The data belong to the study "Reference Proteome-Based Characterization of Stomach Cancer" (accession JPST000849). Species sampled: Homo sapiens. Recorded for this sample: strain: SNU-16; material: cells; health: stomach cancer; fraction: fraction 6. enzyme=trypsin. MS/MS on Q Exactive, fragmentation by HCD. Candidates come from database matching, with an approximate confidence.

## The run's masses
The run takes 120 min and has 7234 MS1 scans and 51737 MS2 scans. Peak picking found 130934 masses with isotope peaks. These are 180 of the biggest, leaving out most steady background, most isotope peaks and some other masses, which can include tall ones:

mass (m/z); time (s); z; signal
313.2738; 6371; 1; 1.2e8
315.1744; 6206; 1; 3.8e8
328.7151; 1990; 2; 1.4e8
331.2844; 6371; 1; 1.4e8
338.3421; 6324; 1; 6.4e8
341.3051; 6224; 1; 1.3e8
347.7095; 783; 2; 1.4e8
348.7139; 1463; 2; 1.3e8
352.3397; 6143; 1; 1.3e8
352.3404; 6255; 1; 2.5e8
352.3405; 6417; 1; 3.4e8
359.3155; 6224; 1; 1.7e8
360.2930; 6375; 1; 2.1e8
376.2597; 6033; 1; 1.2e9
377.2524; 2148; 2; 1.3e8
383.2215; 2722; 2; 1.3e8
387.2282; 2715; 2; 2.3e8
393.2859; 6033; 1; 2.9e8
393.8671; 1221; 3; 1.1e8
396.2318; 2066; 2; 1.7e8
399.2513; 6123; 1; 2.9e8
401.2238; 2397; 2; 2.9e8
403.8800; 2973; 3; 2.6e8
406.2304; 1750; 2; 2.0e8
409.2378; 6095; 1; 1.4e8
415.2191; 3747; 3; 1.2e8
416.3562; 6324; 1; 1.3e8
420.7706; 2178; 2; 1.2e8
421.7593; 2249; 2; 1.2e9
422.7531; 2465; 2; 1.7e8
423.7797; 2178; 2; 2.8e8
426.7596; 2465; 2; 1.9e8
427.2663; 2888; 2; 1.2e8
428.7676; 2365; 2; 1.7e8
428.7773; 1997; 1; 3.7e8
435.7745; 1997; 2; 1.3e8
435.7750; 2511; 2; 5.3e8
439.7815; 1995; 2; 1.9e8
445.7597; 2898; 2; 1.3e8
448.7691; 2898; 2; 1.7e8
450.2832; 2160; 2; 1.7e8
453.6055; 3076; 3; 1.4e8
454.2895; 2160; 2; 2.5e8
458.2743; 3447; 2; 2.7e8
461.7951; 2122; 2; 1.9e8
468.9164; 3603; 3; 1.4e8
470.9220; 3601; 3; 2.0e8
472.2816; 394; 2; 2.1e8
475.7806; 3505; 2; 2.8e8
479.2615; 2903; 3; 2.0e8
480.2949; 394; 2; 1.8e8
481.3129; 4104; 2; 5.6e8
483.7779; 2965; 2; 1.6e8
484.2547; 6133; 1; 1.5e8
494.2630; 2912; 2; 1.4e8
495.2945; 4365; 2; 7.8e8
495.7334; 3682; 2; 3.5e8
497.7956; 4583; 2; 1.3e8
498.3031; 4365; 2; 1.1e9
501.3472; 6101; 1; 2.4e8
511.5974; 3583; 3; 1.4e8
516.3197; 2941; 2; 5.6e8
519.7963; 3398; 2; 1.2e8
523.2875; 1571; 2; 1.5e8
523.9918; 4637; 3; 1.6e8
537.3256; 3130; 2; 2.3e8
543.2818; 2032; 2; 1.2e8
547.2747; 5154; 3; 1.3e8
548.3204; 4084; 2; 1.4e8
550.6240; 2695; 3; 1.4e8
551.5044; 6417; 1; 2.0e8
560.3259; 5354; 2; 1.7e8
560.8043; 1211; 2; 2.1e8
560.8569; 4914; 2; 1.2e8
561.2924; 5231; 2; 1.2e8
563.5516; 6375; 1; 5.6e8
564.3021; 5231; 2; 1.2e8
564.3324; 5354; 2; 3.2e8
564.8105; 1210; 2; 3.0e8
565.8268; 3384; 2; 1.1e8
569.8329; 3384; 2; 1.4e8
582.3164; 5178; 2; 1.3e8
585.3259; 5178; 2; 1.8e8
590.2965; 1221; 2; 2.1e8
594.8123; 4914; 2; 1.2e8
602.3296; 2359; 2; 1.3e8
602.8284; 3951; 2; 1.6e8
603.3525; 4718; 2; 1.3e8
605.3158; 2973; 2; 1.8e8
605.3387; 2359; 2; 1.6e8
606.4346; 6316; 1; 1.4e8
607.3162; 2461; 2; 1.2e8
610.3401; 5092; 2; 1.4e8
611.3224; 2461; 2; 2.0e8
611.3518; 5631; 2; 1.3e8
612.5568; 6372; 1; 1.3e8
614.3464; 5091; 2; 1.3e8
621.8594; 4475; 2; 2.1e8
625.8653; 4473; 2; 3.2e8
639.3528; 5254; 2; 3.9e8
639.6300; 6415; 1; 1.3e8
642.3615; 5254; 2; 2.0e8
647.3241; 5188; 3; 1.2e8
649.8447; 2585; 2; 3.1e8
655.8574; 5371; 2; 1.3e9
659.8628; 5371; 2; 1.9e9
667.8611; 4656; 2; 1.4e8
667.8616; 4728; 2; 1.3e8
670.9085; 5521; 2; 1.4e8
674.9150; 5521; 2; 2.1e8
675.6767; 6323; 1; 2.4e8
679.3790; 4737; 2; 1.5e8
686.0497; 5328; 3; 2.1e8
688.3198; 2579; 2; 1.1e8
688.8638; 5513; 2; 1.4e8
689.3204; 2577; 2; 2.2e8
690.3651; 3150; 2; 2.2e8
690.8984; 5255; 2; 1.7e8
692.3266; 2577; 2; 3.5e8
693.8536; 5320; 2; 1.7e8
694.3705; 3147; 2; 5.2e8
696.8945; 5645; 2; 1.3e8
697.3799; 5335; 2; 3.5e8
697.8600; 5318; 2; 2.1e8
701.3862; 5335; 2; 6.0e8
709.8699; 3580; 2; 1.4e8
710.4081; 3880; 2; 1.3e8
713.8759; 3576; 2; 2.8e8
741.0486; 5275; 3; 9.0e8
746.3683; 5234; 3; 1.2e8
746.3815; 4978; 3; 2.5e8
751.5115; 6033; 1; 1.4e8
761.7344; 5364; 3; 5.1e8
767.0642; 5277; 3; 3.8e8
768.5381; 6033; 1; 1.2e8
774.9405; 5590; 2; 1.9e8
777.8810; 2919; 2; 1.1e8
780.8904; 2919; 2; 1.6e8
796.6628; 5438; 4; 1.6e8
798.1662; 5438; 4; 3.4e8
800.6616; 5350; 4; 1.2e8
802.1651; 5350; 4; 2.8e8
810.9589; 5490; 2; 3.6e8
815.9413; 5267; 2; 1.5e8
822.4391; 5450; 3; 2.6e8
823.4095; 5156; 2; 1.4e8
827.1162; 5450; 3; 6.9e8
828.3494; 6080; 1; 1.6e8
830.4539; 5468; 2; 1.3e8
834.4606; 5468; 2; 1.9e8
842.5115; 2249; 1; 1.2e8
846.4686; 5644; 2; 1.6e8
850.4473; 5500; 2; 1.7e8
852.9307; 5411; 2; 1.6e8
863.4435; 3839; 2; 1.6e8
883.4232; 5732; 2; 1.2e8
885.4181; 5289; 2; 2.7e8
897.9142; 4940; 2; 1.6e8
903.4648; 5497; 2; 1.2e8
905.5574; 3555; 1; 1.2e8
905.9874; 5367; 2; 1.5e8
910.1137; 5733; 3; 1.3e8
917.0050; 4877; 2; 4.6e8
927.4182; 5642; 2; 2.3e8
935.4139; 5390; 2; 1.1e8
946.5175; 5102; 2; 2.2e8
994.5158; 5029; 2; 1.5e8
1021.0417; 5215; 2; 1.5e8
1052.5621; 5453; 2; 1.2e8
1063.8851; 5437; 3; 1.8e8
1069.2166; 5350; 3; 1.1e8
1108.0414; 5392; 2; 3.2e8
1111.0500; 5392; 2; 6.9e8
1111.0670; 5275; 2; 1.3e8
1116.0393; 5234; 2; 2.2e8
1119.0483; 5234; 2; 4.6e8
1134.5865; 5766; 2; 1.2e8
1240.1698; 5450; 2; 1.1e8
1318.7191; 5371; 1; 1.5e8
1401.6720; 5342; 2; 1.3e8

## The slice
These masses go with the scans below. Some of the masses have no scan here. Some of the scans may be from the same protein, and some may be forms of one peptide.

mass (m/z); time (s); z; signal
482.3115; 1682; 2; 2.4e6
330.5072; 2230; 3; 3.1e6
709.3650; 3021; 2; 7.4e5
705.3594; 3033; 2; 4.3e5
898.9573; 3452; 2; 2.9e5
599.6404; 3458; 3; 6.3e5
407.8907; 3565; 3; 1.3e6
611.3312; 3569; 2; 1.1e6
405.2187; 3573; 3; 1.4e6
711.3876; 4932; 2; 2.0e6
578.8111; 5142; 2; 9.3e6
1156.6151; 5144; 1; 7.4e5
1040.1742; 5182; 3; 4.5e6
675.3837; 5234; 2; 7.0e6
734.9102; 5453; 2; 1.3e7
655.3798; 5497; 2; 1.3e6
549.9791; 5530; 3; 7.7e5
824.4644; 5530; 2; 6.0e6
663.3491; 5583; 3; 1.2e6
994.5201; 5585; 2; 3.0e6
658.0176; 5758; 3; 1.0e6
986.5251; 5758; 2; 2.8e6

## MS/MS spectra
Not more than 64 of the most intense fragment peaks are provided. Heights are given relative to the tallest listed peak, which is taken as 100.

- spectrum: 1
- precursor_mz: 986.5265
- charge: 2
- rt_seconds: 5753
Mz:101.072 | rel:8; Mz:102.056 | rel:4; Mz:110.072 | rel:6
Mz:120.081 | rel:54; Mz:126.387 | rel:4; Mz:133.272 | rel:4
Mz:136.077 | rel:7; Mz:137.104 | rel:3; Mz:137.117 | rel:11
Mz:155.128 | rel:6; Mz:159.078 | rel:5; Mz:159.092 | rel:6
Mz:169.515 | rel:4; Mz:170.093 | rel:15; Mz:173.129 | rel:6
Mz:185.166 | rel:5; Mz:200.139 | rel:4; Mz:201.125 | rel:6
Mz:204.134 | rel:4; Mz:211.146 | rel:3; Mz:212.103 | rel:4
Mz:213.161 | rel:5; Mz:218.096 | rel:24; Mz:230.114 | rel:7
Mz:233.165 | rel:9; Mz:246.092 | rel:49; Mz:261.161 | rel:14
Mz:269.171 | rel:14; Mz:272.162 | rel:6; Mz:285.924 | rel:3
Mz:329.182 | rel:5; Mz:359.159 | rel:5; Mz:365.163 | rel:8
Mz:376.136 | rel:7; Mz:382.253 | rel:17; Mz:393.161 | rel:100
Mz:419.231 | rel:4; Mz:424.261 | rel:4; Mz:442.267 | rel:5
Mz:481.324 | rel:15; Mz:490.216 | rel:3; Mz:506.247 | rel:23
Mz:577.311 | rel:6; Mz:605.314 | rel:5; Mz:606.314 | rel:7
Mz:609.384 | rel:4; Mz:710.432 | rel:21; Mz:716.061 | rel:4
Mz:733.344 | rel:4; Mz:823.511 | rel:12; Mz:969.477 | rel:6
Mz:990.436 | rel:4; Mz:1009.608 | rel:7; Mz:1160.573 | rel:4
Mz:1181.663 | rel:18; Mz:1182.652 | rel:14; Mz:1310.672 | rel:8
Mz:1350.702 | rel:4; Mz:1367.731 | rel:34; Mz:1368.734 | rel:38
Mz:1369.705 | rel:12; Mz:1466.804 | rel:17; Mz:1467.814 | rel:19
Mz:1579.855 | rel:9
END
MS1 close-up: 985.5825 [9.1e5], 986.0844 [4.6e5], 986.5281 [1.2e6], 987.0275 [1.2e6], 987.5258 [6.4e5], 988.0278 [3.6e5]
Interpreted peaks:
101.072,immonium Q
102.056,immonium E
120.081,immonium F
137.117,y1-H2O
155.128,y1
185.166,internal LV-CO
212.103,internal TQ-H2O
213.161,internal LV
218.096,a2
230.114,internal TQ
233.165,internal FL-CO
246.092,b2
261.161,internal FL
269.171,y2
329.182,internal TQV
359.159,internal GDSV
365.163,a3
376.136,b3-NH3
382.253,y3
393.161,b3
442.267,internal VITQ
481.324,y4
506.247,b4
605.314,b5
609.384,y5
710.432,y6
823.511,y7
1009.608,y9
1181.663,y11
1350.702,y13-NH3
1367.731,y13
1368.734,y13 isotope
1466.804,y14
1467.814,y14 isotope
Proposed peptide: NMFLVGEGDSVITQVLNK(+8) [99%]
Protein: PC4 and SFRS1-interacting protein (PSIP1, O75475)

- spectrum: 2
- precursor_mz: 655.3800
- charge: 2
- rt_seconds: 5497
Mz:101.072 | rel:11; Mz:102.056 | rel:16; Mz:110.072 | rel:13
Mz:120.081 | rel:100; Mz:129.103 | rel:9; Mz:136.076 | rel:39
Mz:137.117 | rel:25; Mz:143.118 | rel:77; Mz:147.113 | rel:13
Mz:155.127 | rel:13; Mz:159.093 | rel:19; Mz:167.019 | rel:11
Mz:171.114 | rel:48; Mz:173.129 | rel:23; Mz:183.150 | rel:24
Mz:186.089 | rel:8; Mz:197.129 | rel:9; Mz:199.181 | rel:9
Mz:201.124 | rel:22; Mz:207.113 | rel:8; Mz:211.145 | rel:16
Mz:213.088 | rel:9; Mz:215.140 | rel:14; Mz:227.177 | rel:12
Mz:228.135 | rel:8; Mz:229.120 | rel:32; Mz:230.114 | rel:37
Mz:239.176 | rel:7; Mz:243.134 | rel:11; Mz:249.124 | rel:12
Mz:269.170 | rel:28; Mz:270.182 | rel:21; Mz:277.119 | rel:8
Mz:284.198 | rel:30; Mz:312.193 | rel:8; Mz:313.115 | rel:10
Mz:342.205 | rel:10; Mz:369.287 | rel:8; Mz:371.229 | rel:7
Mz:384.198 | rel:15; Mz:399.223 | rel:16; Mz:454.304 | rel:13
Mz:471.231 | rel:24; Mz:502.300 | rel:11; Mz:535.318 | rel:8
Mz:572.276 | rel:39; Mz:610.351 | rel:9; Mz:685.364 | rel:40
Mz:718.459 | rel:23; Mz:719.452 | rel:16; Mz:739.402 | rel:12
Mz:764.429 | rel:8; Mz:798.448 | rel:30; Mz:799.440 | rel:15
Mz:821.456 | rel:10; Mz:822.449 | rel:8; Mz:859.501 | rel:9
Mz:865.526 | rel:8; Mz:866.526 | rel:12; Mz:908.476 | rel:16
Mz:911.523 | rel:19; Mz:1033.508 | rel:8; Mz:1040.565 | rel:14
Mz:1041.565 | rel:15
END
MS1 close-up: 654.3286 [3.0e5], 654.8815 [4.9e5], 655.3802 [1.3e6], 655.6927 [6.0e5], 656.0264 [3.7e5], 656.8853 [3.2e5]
Interpreted peaks:
102.056,immonium E
137.117,y1-H2O
143.118,a2
155.127,y1
171.114,b2
269.170,y2
270.182,b3
342.205,internal IVE
371.229,a4
384.198,y3
399.223,b4
471.231,y4
572.276,y5
685.364,y6
798.448,y7
911.523,y8
1040.565,y9
1041.565,y9 isotope
Proposed peptide: GIVELLLTSDNK(+8) [99%]
Protein: Beta-galactosidase-1-like protein 2 (GLB1L2, Q8IW92)

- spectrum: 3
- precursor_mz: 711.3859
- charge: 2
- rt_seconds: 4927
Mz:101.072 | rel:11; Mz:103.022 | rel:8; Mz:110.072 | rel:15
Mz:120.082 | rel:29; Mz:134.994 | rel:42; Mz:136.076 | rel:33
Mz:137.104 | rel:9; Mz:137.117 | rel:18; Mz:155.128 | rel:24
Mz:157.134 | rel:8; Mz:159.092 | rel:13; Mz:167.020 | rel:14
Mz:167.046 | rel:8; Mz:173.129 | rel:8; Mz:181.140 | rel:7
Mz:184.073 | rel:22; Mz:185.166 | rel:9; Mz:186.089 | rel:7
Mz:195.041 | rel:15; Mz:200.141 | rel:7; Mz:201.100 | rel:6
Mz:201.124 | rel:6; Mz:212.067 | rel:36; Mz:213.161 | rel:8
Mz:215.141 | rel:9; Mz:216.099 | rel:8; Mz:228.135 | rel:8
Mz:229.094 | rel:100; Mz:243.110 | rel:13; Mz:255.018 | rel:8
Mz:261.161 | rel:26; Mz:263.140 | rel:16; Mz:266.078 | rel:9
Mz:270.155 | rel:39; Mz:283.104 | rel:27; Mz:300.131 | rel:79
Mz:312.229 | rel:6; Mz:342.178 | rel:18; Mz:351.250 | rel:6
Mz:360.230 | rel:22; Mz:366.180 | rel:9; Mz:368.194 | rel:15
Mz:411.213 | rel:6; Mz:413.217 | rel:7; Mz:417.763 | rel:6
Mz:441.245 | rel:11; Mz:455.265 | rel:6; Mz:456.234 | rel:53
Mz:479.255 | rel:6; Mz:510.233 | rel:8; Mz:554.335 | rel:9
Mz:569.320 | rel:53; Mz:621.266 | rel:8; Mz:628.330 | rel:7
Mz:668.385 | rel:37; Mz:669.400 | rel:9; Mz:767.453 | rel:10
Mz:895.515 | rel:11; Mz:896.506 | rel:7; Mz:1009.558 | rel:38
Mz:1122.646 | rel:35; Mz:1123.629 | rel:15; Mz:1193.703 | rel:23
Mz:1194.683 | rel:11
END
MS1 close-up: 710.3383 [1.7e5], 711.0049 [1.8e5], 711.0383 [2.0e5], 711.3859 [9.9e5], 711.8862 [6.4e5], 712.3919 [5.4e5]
Interpreted peaks:
101.072,immonium Q
137.117,y1-H2O
155.128,y1
159.092,immonium W
185.166,internal VL-CO
186.089,internal NA
200.141,internal LN-CO
201.100,a2
212.067,b2-NH3
213.161,internal VL
228.135,internal LN
229.094,b2
243.110,internal NQ
270.155,y2
283.104,b3-NH3
300.131,b3
312.229,internal VVL
342.178,internal NQV
413.217,b4
441.245,internal NQVV
455.265,internal LNQV
456.234,y3
510.233,b5-NH3
569.320,y4
668.385,y5
767.453,y6
895.515,y7
1009.558,y8
1122.646,y9
Proposed peptide: NNALNQVVLWDK(+8) [99%]
Protein: Signal peptidase complex subunit 3 (SPCS3, P61009)

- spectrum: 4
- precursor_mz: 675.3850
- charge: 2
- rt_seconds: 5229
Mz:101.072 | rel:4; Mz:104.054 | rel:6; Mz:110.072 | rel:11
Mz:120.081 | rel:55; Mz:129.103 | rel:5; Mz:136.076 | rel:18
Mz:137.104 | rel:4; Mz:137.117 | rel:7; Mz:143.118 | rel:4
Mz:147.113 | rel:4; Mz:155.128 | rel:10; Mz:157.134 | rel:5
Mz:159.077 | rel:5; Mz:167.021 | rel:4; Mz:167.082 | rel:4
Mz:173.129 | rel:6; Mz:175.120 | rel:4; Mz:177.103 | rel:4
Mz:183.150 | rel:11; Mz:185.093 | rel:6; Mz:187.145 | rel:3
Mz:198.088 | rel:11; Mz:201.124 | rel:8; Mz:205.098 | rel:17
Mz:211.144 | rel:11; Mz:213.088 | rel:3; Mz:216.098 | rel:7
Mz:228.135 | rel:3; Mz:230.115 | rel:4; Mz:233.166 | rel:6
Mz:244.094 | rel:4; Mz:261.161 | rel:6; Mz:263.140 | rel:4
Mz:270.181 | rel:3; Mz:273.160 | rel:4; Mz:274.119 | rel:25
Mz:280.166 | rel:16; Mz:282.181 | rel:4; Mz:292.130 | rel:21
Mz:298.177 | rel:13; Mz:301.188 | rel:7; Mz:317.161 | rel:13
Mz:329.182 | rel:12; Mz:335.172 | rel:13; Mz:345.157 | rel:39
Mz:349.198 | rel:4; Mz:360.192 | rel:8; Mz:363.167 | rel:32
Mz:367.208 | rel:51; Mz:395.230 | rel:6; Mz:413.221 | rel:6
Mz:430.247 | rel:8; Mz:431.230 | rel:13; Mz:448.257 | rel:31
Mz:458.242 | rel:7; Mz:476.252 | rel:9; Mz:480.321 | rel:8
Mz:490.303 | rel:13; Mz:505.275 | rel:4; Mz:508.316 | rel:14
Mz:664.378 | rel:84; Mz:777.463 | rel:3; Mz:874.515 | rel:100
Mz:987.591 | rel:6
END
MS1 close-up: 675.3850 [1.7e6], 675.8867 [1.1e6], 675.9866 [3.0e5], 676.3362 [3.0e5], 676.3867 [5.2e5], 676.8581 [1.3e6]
Interpreted peaks:
120.081,immonium F
137.117,y1-H2O
155.128,y1
159.077,internal SA
167.082,internal PS-H2O
173.129,internal SL-CO
177.103,a2
183.150,internal IP-CO
185.093,internal PS
198.088,internal GSA-H2O
201.124,internal SL
205.098,b2
211.144,internal IP
213.088,internal PD
216.098,internal GSA
274.119,b3-H2O
280.166,internal IPS-H2O
282.181,internal AIP
292.130,b3
298.177,internal IPS
329.182,internal GSAI
335.172,a4
345.157,b4-H2O
349.198,y3-H2O
363.167,b4
367.208,y3
395.230,internal PIPS
448.257,a5
458.242,b5-H2O
476.252,b5
508.316,internal PIPSL
664.378,y6
777.463,y7
874.515,y8
987.591,y9
Proposed peptide: FGSAIPIPSLPDK(+8) [99%]
Protein: Sorting nexin-9 (SNX9, Q9Y5X1)

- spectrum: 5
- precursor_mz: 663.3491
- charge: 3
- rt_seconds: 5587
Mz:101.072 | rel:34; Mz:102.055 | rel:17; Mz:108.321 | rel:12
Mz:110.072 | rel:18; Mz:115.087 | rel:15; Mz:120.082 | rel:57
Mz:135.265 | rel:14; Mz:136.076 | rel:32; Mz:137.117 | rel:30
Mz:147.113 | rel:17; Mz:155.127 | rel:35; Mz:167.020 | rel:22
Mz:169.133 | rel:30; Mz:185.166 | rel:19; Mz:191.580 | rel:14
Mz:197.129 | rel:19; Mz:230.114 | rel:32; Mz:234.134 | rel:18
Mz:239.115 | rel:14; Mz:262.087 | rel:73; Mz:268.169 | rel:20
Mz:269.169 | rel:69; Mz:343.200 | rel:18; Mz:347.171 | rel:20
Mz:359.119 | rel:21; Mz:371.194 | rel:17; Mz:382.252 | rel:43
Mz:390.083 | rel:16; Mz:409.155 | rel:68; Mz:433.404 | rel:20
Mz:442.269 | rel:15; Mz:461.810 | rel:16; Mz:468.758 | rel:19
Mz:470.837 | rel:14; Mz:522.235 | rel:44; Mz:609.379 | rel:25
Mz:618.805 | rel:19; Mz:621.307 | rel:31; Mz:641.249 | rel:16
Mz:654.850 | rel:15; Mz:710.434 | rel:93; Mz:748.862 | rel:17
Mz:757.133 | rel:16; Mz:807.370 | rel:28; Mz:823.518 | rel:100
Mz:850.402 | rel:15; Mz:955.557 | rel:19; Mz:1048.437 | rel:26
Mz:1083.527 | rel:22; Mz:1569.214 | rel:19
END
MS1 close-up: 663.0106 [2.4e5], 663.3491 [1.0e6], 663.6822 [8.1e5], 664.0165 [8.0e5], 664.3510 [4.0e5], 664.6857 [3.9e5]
Relative to scan 1, the neutral mass is about 15.99 Da heavier. Shared peaks include that scan's y1, y2, y3, y5, y6 and y7. Shifted by that mass: scan 1's b3 to 409.155, b4 to 522.235, b5 to 621.307.
Interpreted peaks:
101.072,immonium Q
102.055,immonium E
120.082,immonium F
137.117,y1-H2O
155.127,y1
230.114,internal TQ
262.087,b2
269.169,y2
343.200,internal ITQ
359.119,internal GEGD
382.252,y3
409.155,b3
442.269,internal VITQ
522.235,b4
609.379,y5
621.307,b5
710.434,y6
807.370,b7
823.518,y7
1048.437,b10-H2O
Proposed peptide: NM(ox)FLVGEGDSVITQVLNK(+8) [99%]
Protein: PC4 and SFRS1-interacting protein (PSIP1, O75475)

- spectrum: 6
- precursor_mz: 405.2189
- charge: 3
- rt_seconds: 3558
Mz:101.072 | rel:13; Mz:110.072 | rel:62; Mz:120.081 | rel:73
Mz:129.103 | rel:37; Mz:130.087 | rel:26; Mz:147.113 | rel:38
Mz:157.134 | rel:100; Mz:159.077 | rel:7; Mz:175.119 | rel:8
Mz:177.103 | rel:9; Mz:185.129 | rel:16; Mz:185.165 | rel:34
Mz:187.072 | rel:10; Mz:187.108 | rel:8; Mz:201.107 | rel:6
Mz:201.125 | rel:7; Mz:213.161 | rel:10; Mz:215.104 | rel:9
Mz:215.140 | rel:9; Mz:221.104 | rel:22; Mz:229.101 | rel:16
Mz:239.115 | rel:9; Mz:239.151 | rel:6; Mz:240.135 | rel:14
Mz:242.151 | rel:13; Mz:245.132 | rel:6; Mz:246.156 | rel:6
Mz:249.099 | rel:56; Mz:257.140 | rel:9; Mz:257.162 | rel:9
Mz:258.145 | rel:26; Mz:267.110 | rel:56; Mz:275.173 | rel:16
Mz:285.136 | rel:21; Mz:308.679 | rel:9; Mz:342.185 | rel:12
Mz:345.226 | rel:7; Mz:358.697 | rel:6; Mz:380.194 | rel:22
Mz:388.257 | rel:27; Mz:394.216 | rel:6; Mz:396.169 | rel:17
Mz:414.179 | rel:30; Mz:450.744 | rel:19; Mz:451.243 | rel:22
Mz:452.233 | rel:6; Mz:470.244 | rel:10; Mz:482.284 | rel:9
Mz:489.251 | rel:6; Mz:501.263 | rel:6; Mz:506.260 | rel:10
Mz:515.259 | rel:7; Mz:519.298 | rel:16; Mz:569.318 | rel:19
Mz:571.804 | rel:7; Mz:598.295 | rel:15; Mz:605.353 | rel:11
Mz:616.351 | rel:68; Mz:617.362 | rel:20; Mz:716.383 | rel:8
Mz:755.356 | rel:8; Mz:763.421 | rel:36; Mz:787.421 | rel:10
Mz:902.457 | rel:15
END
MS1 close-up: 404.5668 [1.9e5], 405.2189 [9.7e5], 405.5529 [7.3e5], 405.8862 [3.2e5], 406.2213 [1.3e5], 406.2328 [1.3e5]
Interpreted peaks:
101.072,immonium Q
110.072,immonium H
120.081,immonium F
129.103,y1-H2O
130.087,y1-NH3
147.113,y1
157.134,a2
185.129,b2
201.107,internal PM-CO
229.101,internal PM
239.115,internal EH-CO
242.151,internal LQ
245.132,internal FP
249.099,internal EH-H2O
257.140,internal HF-CO
257.162,y2-H2O
258.145,y2-NH3
267.110,internal EH
275.173,y2
285.136,internal HF
308.679,y5^2
342.185,internal PML
380.194,internal LEH
388.257,y3
396.169,internal EHF-H2O
414.179,internal EHF
450.744,y7^2
470.244,b8^2
489.251,internal FPML
506.260,y8-H2O^2
519.298,y4
571.804,y9^2
598.295,b5
616.351,y5
763.421,y6
Proposed peptide: ALEHFPMLQK [99%]
Protein: Glycerol-3-phosphate dehydrogenase, mitochondrial (GPD2, P43304)

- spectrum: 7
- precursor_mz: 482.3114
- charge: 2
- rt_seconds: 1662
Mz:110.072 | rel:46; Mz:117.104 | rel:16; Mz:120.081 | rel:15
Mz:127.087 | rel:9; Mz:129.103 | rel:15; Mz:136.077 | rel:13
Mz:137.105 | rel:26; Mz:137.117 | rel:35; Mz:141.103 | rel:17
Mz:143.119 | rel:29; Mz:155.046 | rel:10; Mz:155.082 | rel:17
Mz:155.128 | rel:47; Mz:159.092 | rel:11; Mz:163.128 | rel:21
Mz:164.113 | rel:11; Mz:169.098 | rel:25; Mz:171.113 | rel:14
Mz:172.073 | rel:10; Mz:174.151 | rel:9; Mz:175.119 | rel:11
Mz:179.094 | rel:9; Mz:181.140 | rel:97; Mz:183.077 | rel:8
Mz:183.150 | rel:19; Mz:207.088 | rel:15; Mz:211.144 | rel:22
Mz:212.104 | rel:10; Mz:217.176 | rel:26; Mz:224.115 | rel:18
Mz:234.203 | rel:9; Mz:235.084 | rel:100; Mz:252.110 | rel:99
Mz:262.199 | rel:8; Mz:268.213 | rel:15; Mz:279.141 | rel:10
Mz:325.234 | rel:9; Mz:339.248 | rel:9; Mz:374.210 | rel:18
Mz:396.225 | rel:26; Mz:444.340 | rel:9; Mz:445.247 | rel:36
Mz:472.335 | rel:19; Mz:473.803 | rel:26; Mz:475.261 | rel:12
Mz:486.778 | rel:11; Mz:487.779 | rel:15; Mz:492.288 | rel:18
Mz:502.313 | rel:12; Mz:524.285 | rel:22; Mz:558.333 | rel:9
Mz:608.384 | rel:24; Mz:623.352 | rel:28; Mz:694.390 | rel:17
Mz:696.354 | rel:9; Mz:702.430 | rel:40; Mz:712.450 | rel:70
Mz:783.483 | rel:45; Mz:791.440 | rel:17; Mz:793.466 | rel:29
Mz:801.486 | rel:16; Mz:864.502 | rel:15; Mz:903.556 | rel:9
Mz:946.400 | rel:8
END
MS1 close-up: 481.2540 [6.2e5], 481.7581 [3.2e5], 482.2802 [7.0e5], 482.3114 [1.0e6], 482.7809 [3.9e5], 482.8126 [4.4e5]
Interpreted peaks:
163.128,y1-H2O
164.113,y1-NH3
181.140,y1
234.203,a2
262.199,b2
279.141,y2-NH3
444.340,a4
472.335,b4
473.803,prec-NH3^2
475.261,y4-NH3
492.288,y4
702.430,y6
783.483,b7
801.486,y7
Proposed peptide: R(+6)VPIPVDR(+6) [99%]
Protein: Glycerol-3-phosphate dehydrogenase, mitochondrial (GPD2, P43304)

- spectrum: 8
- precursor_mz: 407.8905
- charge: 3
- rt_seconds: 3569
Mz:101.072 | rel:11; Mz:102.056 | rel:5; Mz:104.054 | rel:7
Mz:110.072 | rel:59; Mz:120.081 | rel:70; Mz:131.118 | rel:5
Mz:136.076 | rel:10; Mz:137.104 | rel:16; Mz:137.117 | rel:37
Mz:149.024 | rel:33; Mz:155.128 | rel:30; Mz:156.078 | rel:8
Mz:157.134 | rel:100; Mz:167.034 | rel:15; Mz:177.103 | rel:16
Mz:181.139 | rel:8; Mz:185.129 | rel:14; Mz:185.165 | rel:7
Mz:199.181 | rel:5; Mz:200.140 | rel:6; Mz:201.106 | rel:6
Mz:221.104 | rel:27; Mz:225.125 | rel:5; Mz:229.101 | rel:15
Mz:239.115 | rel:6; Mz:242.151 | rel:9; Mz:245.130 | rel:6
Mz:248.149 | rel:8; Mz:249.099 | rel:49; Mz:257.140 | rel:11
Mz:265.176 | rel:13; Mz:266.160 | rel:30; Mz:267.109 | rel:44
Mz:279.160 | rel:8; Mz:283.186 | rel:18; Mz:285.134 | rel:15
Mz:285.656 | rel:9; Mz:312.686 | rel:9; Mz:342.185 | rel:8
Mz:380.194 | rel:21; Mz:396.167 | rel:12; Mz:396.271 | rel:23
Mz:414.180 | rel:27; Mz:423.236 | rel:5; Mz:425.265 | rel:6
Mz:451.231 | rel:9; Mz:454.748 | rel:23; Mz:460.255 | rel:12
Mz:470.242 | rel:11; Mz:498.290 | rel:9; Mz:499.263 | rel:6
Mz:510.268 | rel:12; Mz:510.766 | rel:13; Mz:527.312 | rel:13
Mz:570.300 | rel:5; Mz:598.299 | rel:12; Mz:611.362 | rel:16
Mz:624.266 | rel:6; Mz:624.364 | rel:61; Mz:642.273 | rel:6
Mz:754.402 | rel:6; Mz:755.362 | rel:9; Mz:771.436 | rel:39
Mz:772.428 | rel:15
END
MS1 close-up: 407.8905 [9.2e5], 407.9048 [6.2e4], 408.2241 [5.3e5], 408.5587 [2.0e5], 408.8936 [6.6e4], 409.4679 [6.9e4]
Compared with scan 6, the neutral mass is about 8.01 Da heavier. The peaks in common include scan 6's b2, b5 and b8^2. Moved by the same mass: that scan's y1 to 155.128, y2 to 283.186, y3 to 396.271, y4 to 527.312, y5 to 624.364.
Interpreted peaks:
101.072,immonium Q
102.056,immonium E
104.054,immonium M
110.072,immonium H
120.081,immonium F
137.117,y1-H2O
155.128,y1
157.134,a2
185.129,b2
201.106,internal PM-CO
229.101,internal PM
239.115,internal EH-CO
242.151,internal LQ
245.130,internal FP
249.099,internal EH-H2O
257.140,internal HF-CO
265.176,y2-H2O
266.160,y2-NH3
267.109,internal EH
283.186,y2
285.134,internal HF
312.686,y5^2
342.185,internal PML
380.194,internal LEH
396.167,internal EHF-H2O
396.271,y3
414.180,internal EHF
423.236,a4
451.231,b4
454.748,y7^2
470.242,b8^2
510.268,y8-H2O^2
510.766,y8-H2O^2 isotope
527.312,y4
598.299,b5
624.364,y5
754.402,y6-NH3
771.436,y6
Proposed peptide: ALEHFPMLQK(+8) [99%]
Protein: Glycerol-3-phosphate dehydrogenase, mitochondrial (GPD2, P43304)

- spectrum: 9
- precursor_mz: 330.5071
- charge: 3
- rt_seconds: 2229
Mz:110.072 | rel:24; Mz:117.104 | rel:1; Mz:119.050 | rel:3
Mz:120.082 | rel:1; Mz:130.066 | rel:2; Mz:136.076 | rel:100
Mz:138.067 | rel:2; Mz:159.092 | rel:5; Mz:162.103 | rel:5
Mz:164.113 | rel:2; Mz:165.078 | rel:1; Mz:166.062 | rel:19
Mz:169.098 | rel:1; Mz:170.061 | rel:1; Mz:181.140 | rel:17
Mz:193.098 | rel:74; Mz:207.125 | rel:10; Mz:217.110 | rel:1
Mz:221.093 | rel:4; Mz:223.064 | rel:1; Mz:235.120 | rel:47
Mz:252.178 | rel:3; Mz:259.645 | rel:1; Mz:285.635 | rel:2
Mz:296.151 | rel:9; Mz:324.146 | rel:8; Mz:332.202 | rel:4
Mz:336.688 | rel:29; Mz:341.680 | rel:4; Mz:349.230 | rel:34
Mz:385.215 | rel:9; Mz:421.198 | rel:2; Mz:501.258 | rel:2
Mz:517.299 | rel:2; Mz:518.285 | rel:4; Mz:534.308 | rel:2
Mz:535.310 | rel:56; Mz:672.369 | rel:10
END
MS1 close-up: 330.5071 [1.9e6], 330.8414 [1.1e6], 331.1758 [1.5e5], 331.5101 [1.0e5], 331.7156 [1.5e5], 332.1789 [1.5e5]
Interpreted peaks:
110.072,immonium H
136.076,immonium Y
159.092,immonium W
164.113,y1-NH3
169.098,internal PA
181.140,y1
193.098,a2
207.125,internal PH-CO
221.093,b2
235.120,internal PH
252.178,y2
259.645,y4-NH3^2
296.151,internal HW-CO
324.146,internal HW
332.202,y3-NH3
336.688,y5^2
349.230,y3
385.215,y6^2
421.198,internal PHW
517.299,y4-H2O
518.285,y4-NH3
535.310,y4
672.369,y5
Proposed peptide: GYPHWPAR(+6) [99%]
Protein: PC4 and SFRS1-interacting protein (PSIP1, O75475) (or a close relative)

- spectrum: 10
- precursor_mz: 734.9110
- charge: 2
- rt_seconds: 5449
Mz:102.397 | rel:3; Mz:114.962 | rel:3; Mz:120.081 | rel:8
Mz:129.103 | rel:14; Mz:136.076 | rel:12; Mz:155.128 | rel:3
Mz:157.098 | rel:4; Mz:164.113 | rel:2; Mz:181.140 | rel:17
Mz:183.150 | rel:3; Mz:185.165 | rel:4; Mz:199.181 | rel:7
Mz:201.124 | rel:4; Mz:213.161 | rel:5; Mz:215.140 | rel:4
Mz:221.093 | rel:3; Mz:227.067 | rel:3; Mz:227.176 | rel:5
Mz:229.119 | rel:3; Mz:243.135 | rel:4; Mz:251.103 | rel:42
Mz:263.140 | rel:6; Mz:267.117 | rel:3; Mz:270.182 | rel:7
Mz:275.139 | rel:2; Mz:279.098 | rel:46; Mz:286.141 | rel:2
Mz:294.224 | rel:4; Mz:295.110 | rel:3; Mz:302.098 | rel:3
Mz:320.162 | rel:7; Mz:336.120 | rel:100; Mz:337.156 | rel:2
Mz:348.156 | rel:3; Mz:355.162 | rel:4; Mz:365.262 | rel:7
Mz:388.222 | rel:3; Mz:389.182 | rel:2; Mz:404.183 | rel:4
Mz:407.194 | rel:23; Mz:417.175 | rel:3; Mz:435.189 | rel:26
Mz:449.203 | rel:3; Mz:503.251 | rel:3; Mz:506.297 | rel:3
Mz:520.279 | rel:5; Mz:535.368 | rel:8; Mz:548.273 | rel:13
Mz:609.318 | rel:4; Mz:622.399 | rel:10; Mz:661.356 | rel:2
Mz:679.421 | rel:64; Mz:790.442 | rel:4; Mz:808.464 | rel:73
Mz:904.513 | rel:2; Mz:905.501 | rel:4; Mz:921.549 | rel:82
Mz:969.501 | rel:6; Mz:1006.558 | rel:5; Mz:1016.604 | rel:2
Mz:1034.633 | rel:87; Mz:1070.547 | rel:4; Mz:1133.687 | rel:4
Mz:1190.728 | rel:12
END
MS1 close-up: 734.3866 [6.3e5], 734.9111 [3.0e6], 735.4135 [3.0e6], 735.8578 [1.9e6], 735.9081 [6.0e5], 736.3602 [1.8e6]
Interpreted peaks:
129.103,internal GV-CO
136.076,immonium Y
157.098,internal GV
164.113,y1-NH3
181.140,y1
185.165,internal VL-CO
199.181,internal LL-CO
213.161,internal VL
215.140,internal LE-CO
221.093,internal YG
227.176,internal LL
243.135,internal LE
251.103,a2
270.182,internal GVL
279.098,b2
294.224,y2
320.162,internal YGV
336.120,b3
365.262,y3
407.194,a4
417.175,b4-H2O
435.189,b4
520.279,a5
535.368,y5
548.273,b5
622.399,y6
661.356,b6
679.421,y7
808.464,y8
921.549,y9
1034.633,y10
1190.728,y12
Proposed peptide: DYGVLLEGSGLALR(+6) [99%]
Protein: Thioredoxin-dependent peroxide reductase, mitochondrial (PRDX3, P30048)

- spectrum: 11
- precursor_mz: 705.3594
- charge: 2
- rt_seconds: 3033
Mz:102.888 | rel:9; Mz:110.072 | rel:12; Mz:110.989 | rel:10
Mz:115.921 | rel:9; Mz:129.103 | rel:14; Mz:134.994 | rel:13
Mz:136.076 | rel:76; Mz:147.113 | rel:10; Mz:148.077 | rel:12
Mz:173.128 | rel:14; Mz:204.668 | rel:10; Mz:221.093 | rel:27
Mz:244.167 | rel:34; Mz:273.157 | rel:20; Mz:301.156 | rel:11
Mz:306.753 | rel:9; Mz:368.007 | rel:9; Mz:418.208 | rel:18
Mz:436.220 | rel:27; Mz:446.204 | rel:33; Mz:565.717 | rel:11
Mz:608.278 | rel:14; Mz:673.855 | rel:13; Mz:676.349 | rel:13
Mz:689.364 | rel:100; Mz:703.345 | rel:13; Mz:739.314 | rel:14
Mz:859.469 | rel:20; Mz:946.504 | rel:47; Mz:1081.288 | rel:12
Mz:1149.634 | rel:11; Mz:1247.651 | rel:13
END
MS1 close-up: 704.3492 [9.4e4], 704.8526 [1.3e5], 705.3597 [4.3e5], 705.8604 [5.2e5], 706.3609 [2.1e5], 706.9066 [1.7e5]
Interpreted peaks:
129.103,y1-H2O
136.076,immonium Y
147.113,y1
221.093,b2
244.167,y2
446.204,b5-H2O
689.364,y6
703.345,b8-H2O
859.469,y8
946.504,y9
Proposed peptide: YGSGVSGIPYGQPK [99%]
Protein: Sialidase-1 (NEU1, Q99519)

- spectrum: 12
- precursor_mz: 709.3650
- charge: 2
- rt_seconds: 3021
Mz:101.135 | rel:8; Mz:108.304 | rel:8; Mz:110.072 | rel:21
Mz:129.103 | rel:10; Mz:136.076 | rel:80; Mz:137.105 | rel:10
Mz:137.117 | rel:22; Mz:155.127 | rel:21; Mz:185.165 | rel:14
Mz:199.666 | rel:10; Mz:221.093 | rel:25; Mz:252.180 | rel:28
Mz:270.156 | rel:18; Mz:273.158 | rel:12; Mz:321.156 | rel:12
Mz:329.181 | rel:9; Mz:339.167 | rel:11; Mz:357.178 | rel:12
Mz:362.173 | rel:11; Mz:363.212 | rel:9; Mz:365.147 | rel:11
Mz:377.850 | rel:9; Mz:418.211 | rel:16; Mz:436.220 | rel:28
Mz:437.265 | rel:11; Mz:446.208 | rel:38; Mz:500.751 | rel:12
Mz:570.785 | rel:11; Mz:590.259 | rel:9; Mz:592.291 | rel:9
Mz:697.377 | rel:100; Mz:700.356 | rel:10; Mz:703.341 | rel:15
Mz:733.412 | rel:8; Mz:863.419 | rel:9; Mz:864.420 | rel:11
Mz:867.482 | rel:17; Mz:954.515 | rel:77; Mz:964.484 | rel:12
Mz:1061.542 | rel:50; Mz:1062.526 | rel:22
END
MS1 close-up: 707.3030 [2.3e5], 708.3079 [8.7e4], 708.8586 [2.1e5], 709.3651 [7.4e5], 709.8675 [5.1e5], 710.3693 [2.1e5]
Relative to scan 11, this peptide measures about 8.01 Da heavier. Recurring here: scan 11's b2. Moved by the same mass: that scan's y1 to 155.127, y2 to 252.180, y6 to 697.377, y8 to 867.482, y9 to 954.515.
Interpreted peaks:
136.076,immonium Y
137.117,y1-H2O
155.127,y1
221.093,b2
252.180,y2
363.212,y3-NH3
365.147,b4
437.265,y4
446.208,b5-H2O
590.259,b7-H2O
697.377,y6
700.356,prec-H2O^2
703.341,b8-H2O
867.482,y8
954.515,y9
Proposed peptide: YGSGVSGIPYGQPK(+8) [99%]
Protein: Sialidase-1 (NEU1, Q99519)

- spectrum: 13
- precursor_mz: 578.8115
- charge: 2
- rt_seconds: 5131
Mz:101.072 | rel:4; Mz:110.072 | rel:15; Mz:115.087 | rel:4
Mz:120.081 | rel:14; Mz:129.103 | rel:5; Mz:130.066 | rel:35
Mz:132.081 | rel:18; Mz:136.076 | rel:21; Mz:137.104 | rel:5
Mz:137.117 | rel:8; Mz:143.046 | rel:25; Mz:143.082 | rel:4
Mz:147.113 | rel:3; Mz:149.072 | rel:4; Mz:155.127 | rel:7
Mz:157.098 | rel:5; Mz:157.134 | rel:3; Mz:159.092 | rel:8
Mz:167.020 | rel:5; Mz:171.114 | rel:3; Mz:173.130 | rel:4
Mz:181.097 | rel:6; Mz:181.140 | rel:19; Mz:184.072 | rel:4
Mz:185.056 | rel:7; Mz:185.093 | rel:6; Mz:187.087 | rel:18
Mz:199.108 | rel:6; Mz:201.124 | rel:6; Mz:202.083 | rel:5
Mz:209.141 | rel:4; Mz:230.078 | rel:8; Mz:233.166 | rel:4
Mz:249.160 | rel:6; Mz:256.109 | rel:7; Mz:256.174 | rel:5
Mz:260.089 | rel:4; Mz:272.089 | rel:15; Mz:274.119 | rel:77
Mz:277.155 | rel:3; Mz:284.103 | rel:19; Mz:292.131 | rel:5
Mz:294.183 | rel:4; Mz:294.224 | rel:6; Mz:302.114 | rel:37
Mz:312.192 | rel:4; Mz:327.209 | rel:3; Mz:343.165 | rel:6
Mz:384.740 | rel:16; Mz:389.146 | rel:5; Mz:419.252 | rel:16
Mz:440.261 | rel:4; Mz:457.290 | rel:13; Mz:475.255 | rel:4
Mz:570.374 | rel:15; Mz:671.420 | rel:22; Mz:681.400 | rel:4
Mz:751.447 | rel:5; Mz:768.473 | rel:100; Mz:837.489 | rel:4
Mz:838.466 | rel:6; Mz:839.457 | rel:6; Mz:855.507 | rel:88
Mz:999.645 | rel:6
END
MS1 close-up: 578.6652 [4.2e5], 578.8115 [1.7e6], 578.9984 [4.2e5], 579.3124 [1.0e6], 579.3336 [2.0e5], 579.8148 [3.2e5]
Interpreted peaks:
136.076,immonium Y
157.098,internal SP-CO
159.092,immonium W
171.114,internal PT-CO
181.097,internal PT-H2O
181.140,y1
185.093,internal SP
199.108,internal PT
249.160,internal LY-CO
274.119,a2
277.155,internal LY
284.103,b2-H2O
294.183,internal PTL-H2O
294.224,y2
302.114,b2
312.192,internal PTL
327.209,y5-H2O^2
384.740,y6^2
389.146,b3
419.252,y7-H2O^2
440.261,y3-NH3
457.290,y3
475.255,internal PTLY
570.374,y4
671.420,y5
751.447,y6-NH3
768.473,y6
837.489,y7-H2O
855.507,y7
Proposed peptide: DWSPTLYIR(+6) [99%]
Protein: Glycerol-3-phosphate dehydrogenase, mitochondrial (GPD2, P43304)

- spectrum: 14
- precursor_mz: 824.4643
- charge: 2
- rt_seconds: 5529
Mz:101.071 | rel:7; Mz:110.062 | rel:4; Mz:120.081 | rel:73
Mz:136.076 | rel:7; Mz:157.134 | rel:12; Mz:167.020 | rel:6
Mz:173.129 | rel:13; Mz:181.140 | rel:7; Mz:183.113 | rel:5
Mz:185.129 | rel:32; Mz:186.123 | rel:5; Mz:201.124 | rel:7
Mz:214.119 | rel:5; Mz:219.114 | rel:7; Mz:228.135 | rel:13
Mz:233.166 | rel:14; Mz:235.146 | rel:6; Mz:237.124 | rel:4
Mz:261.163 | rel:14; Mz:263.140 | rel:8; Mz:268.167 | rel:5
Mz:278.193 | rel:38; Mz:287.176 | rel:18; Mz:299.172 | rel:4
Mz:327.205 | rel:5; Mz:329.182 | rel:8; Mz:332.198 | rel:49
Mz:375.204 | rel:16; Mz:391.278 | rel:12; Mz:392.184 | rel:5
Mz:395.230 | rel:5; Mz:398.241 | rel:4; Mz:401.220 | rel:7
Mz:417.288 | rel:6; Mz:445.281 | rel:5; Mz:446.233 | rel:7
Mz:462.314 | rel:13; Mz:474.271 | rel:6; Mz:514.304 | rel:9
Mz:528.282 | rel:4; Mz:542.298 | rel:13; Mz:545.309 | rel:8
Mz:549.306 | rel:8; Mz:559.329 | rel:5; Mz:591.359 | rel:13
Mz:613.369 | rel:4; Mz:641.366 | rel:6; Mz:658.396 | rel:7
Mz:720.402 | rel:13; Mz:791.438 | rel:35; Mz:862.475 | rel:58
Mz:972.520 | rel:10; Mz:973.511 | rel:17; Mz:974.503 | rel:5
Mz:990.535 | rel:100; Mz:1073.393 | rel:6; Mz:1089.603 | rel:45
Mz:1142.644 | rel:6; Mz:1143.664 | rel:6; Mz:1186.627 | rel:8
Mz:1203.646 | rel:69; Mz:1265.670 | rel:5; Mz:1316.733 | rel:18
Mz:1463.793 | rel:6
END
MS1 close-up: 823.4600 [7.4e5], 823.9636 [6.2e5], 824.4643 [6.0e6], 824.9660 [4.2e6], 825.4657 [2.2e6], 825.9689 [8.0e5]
Interpreted peaks:
101.071,immonium Q
120.081,immonium F
157.134,a2
181.140,y1
185.129,b2
186.123,internal NV-CO
214.119,internal NV
219.114,internal AF
228.135,internal LN
233.166,internal FL-CO
261.163,internal FL
278.193,y2
299.172,internal VQA
327.205,internal LNV
332.198,b3
375.204,internal FLN
391.278,y3
417.288,a4
445.281,b4
462.314,y4
474.271,internal FLNV
542.298,b5-NH3
545.309,y10^2
559.329,b5
591.359,y5
641.366,b6-NH3
658.396,b6
720.402,y6
791.438,y7
862.475,y8
972.520,y9-H2O
973.511,y9-NH3
990.535,y9
1089.603,y10
1203.646,y11
1316.733,y12
1463.793,y13
Proposed peptide: LAFLNVQAAEEALPR(+6) [99%]
Protein: Glycerol-3-phosphate dehydrogenase, mitochondrial (GPD2, P43304)

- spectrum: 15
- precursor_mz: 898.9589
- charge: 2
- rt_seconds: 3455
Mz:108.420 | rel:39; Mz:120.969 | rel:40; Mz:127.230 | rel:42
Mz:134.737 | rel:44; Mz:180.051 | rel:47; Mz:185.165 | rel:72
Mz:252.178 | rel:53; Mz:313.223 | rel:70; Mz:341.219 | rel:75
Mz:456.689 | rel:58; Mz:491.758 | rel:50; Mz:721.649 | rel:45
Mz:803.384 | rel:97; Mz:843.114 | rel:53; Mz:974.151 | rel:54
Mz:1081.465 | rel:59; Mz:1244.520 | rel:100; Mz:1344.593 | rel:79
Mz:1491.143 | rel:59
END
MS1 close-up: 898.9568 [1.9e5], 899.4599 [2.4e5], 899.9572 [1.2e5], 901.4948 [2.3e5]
Interpreted peaks:
185.165,a2
252.178,y2
313.223,a4
341.219,b4
803.384,y7
1081.465,y9
1244.520,y10
Proposed peptide: LVGAIVYYDGQHNDAR(+6) [85%]
Protein: Glycerol-3-phosphate dehydrogenase, mitochondrial (GPD2, P43304)

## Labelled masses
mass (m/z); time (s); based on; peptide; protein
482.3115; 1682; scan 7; R(+6)VPIPVDR(+6); GPD2
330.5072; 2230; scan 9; GYPHWPAR(+6); PSIP1 (or a close relative)
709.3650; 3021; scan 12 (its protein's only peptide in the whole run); YGSGVSGIPYGQPK(+8); NEU1 (rests on one peptide)
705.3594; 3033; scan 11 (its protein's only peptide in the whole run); YGSGVSGIPYGQPK; NEU1 (rests on one peptide)
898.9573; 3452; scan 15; LVGAIVYYDGQHNDAR(+6); GPD2
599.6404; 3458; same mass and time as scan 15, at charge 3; LVGAIVYYDGQHNDAR(+6); GPD2
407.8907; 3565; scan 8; ALEHFPMLQK(+8); GPD2
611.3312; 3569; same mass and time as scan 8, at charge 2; ALEHFPMLQK(+8); GPD2
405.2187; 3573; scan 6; ALEHFPMLQK; GPD2
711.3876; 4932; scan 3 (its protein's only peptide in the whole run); NNALNQVVLWDK(+8); SPCS3 (rests on one peptide)
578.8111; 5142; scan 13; DWSPTLYIR(+6); GPD2
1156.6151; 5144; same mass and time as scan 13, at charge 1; DWSPTLYIR(+6); GPD2
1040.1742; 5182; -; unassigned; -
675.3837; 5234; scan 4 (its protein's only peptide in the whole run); FGSAIPIPSLPDK(+8); SNX9 (rests on one peptide)
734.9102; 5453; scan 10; DYGVLLEGSGLALR(+6); PRDX3
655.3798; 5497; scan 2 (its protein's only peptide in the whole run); GIVELLLTSDNK(+8); GLB1L2 (rests on one peptide)
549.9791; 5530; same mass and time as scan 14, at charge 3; LAFLNVQAAEEALPR(+6); GPD2
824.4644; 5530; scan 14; LAFLNVQAAEEALPR(+6); GPD2
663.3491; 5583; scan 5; NM(ox)FLVGEGDSVITQVLNK(+8); PSIP1
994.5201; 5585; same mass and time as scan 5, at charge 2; NM(ox)FLVGEGDSVITQVLNK(+8); PSIP1
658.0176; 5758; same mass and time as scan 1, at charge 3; NMFLVGEGDSVITQVLNK(+8); PSIP1
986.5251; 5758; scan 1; NMFLVGEGDSVITQVLNK(+8); PSIP1

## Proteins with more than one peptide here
- Scans 1, 5 and 9: 2 peptides of PC4 and SFRS1-interacting protein (PSIP1, O75475). These scans cover residues 17-24 and 425-442 of its 530 residues. 1 of the peptides could also come from a close relative.
- Scans 6, 7, 8, 13, 14 and 15: 5 peptides of Glycerol-3-phosphate dehydrogenase, mitochondrial (GPD2, P43304). These scans cover residues 200-209, 212-227, 474-482, 558-572 and 715-722 of its 727 residues.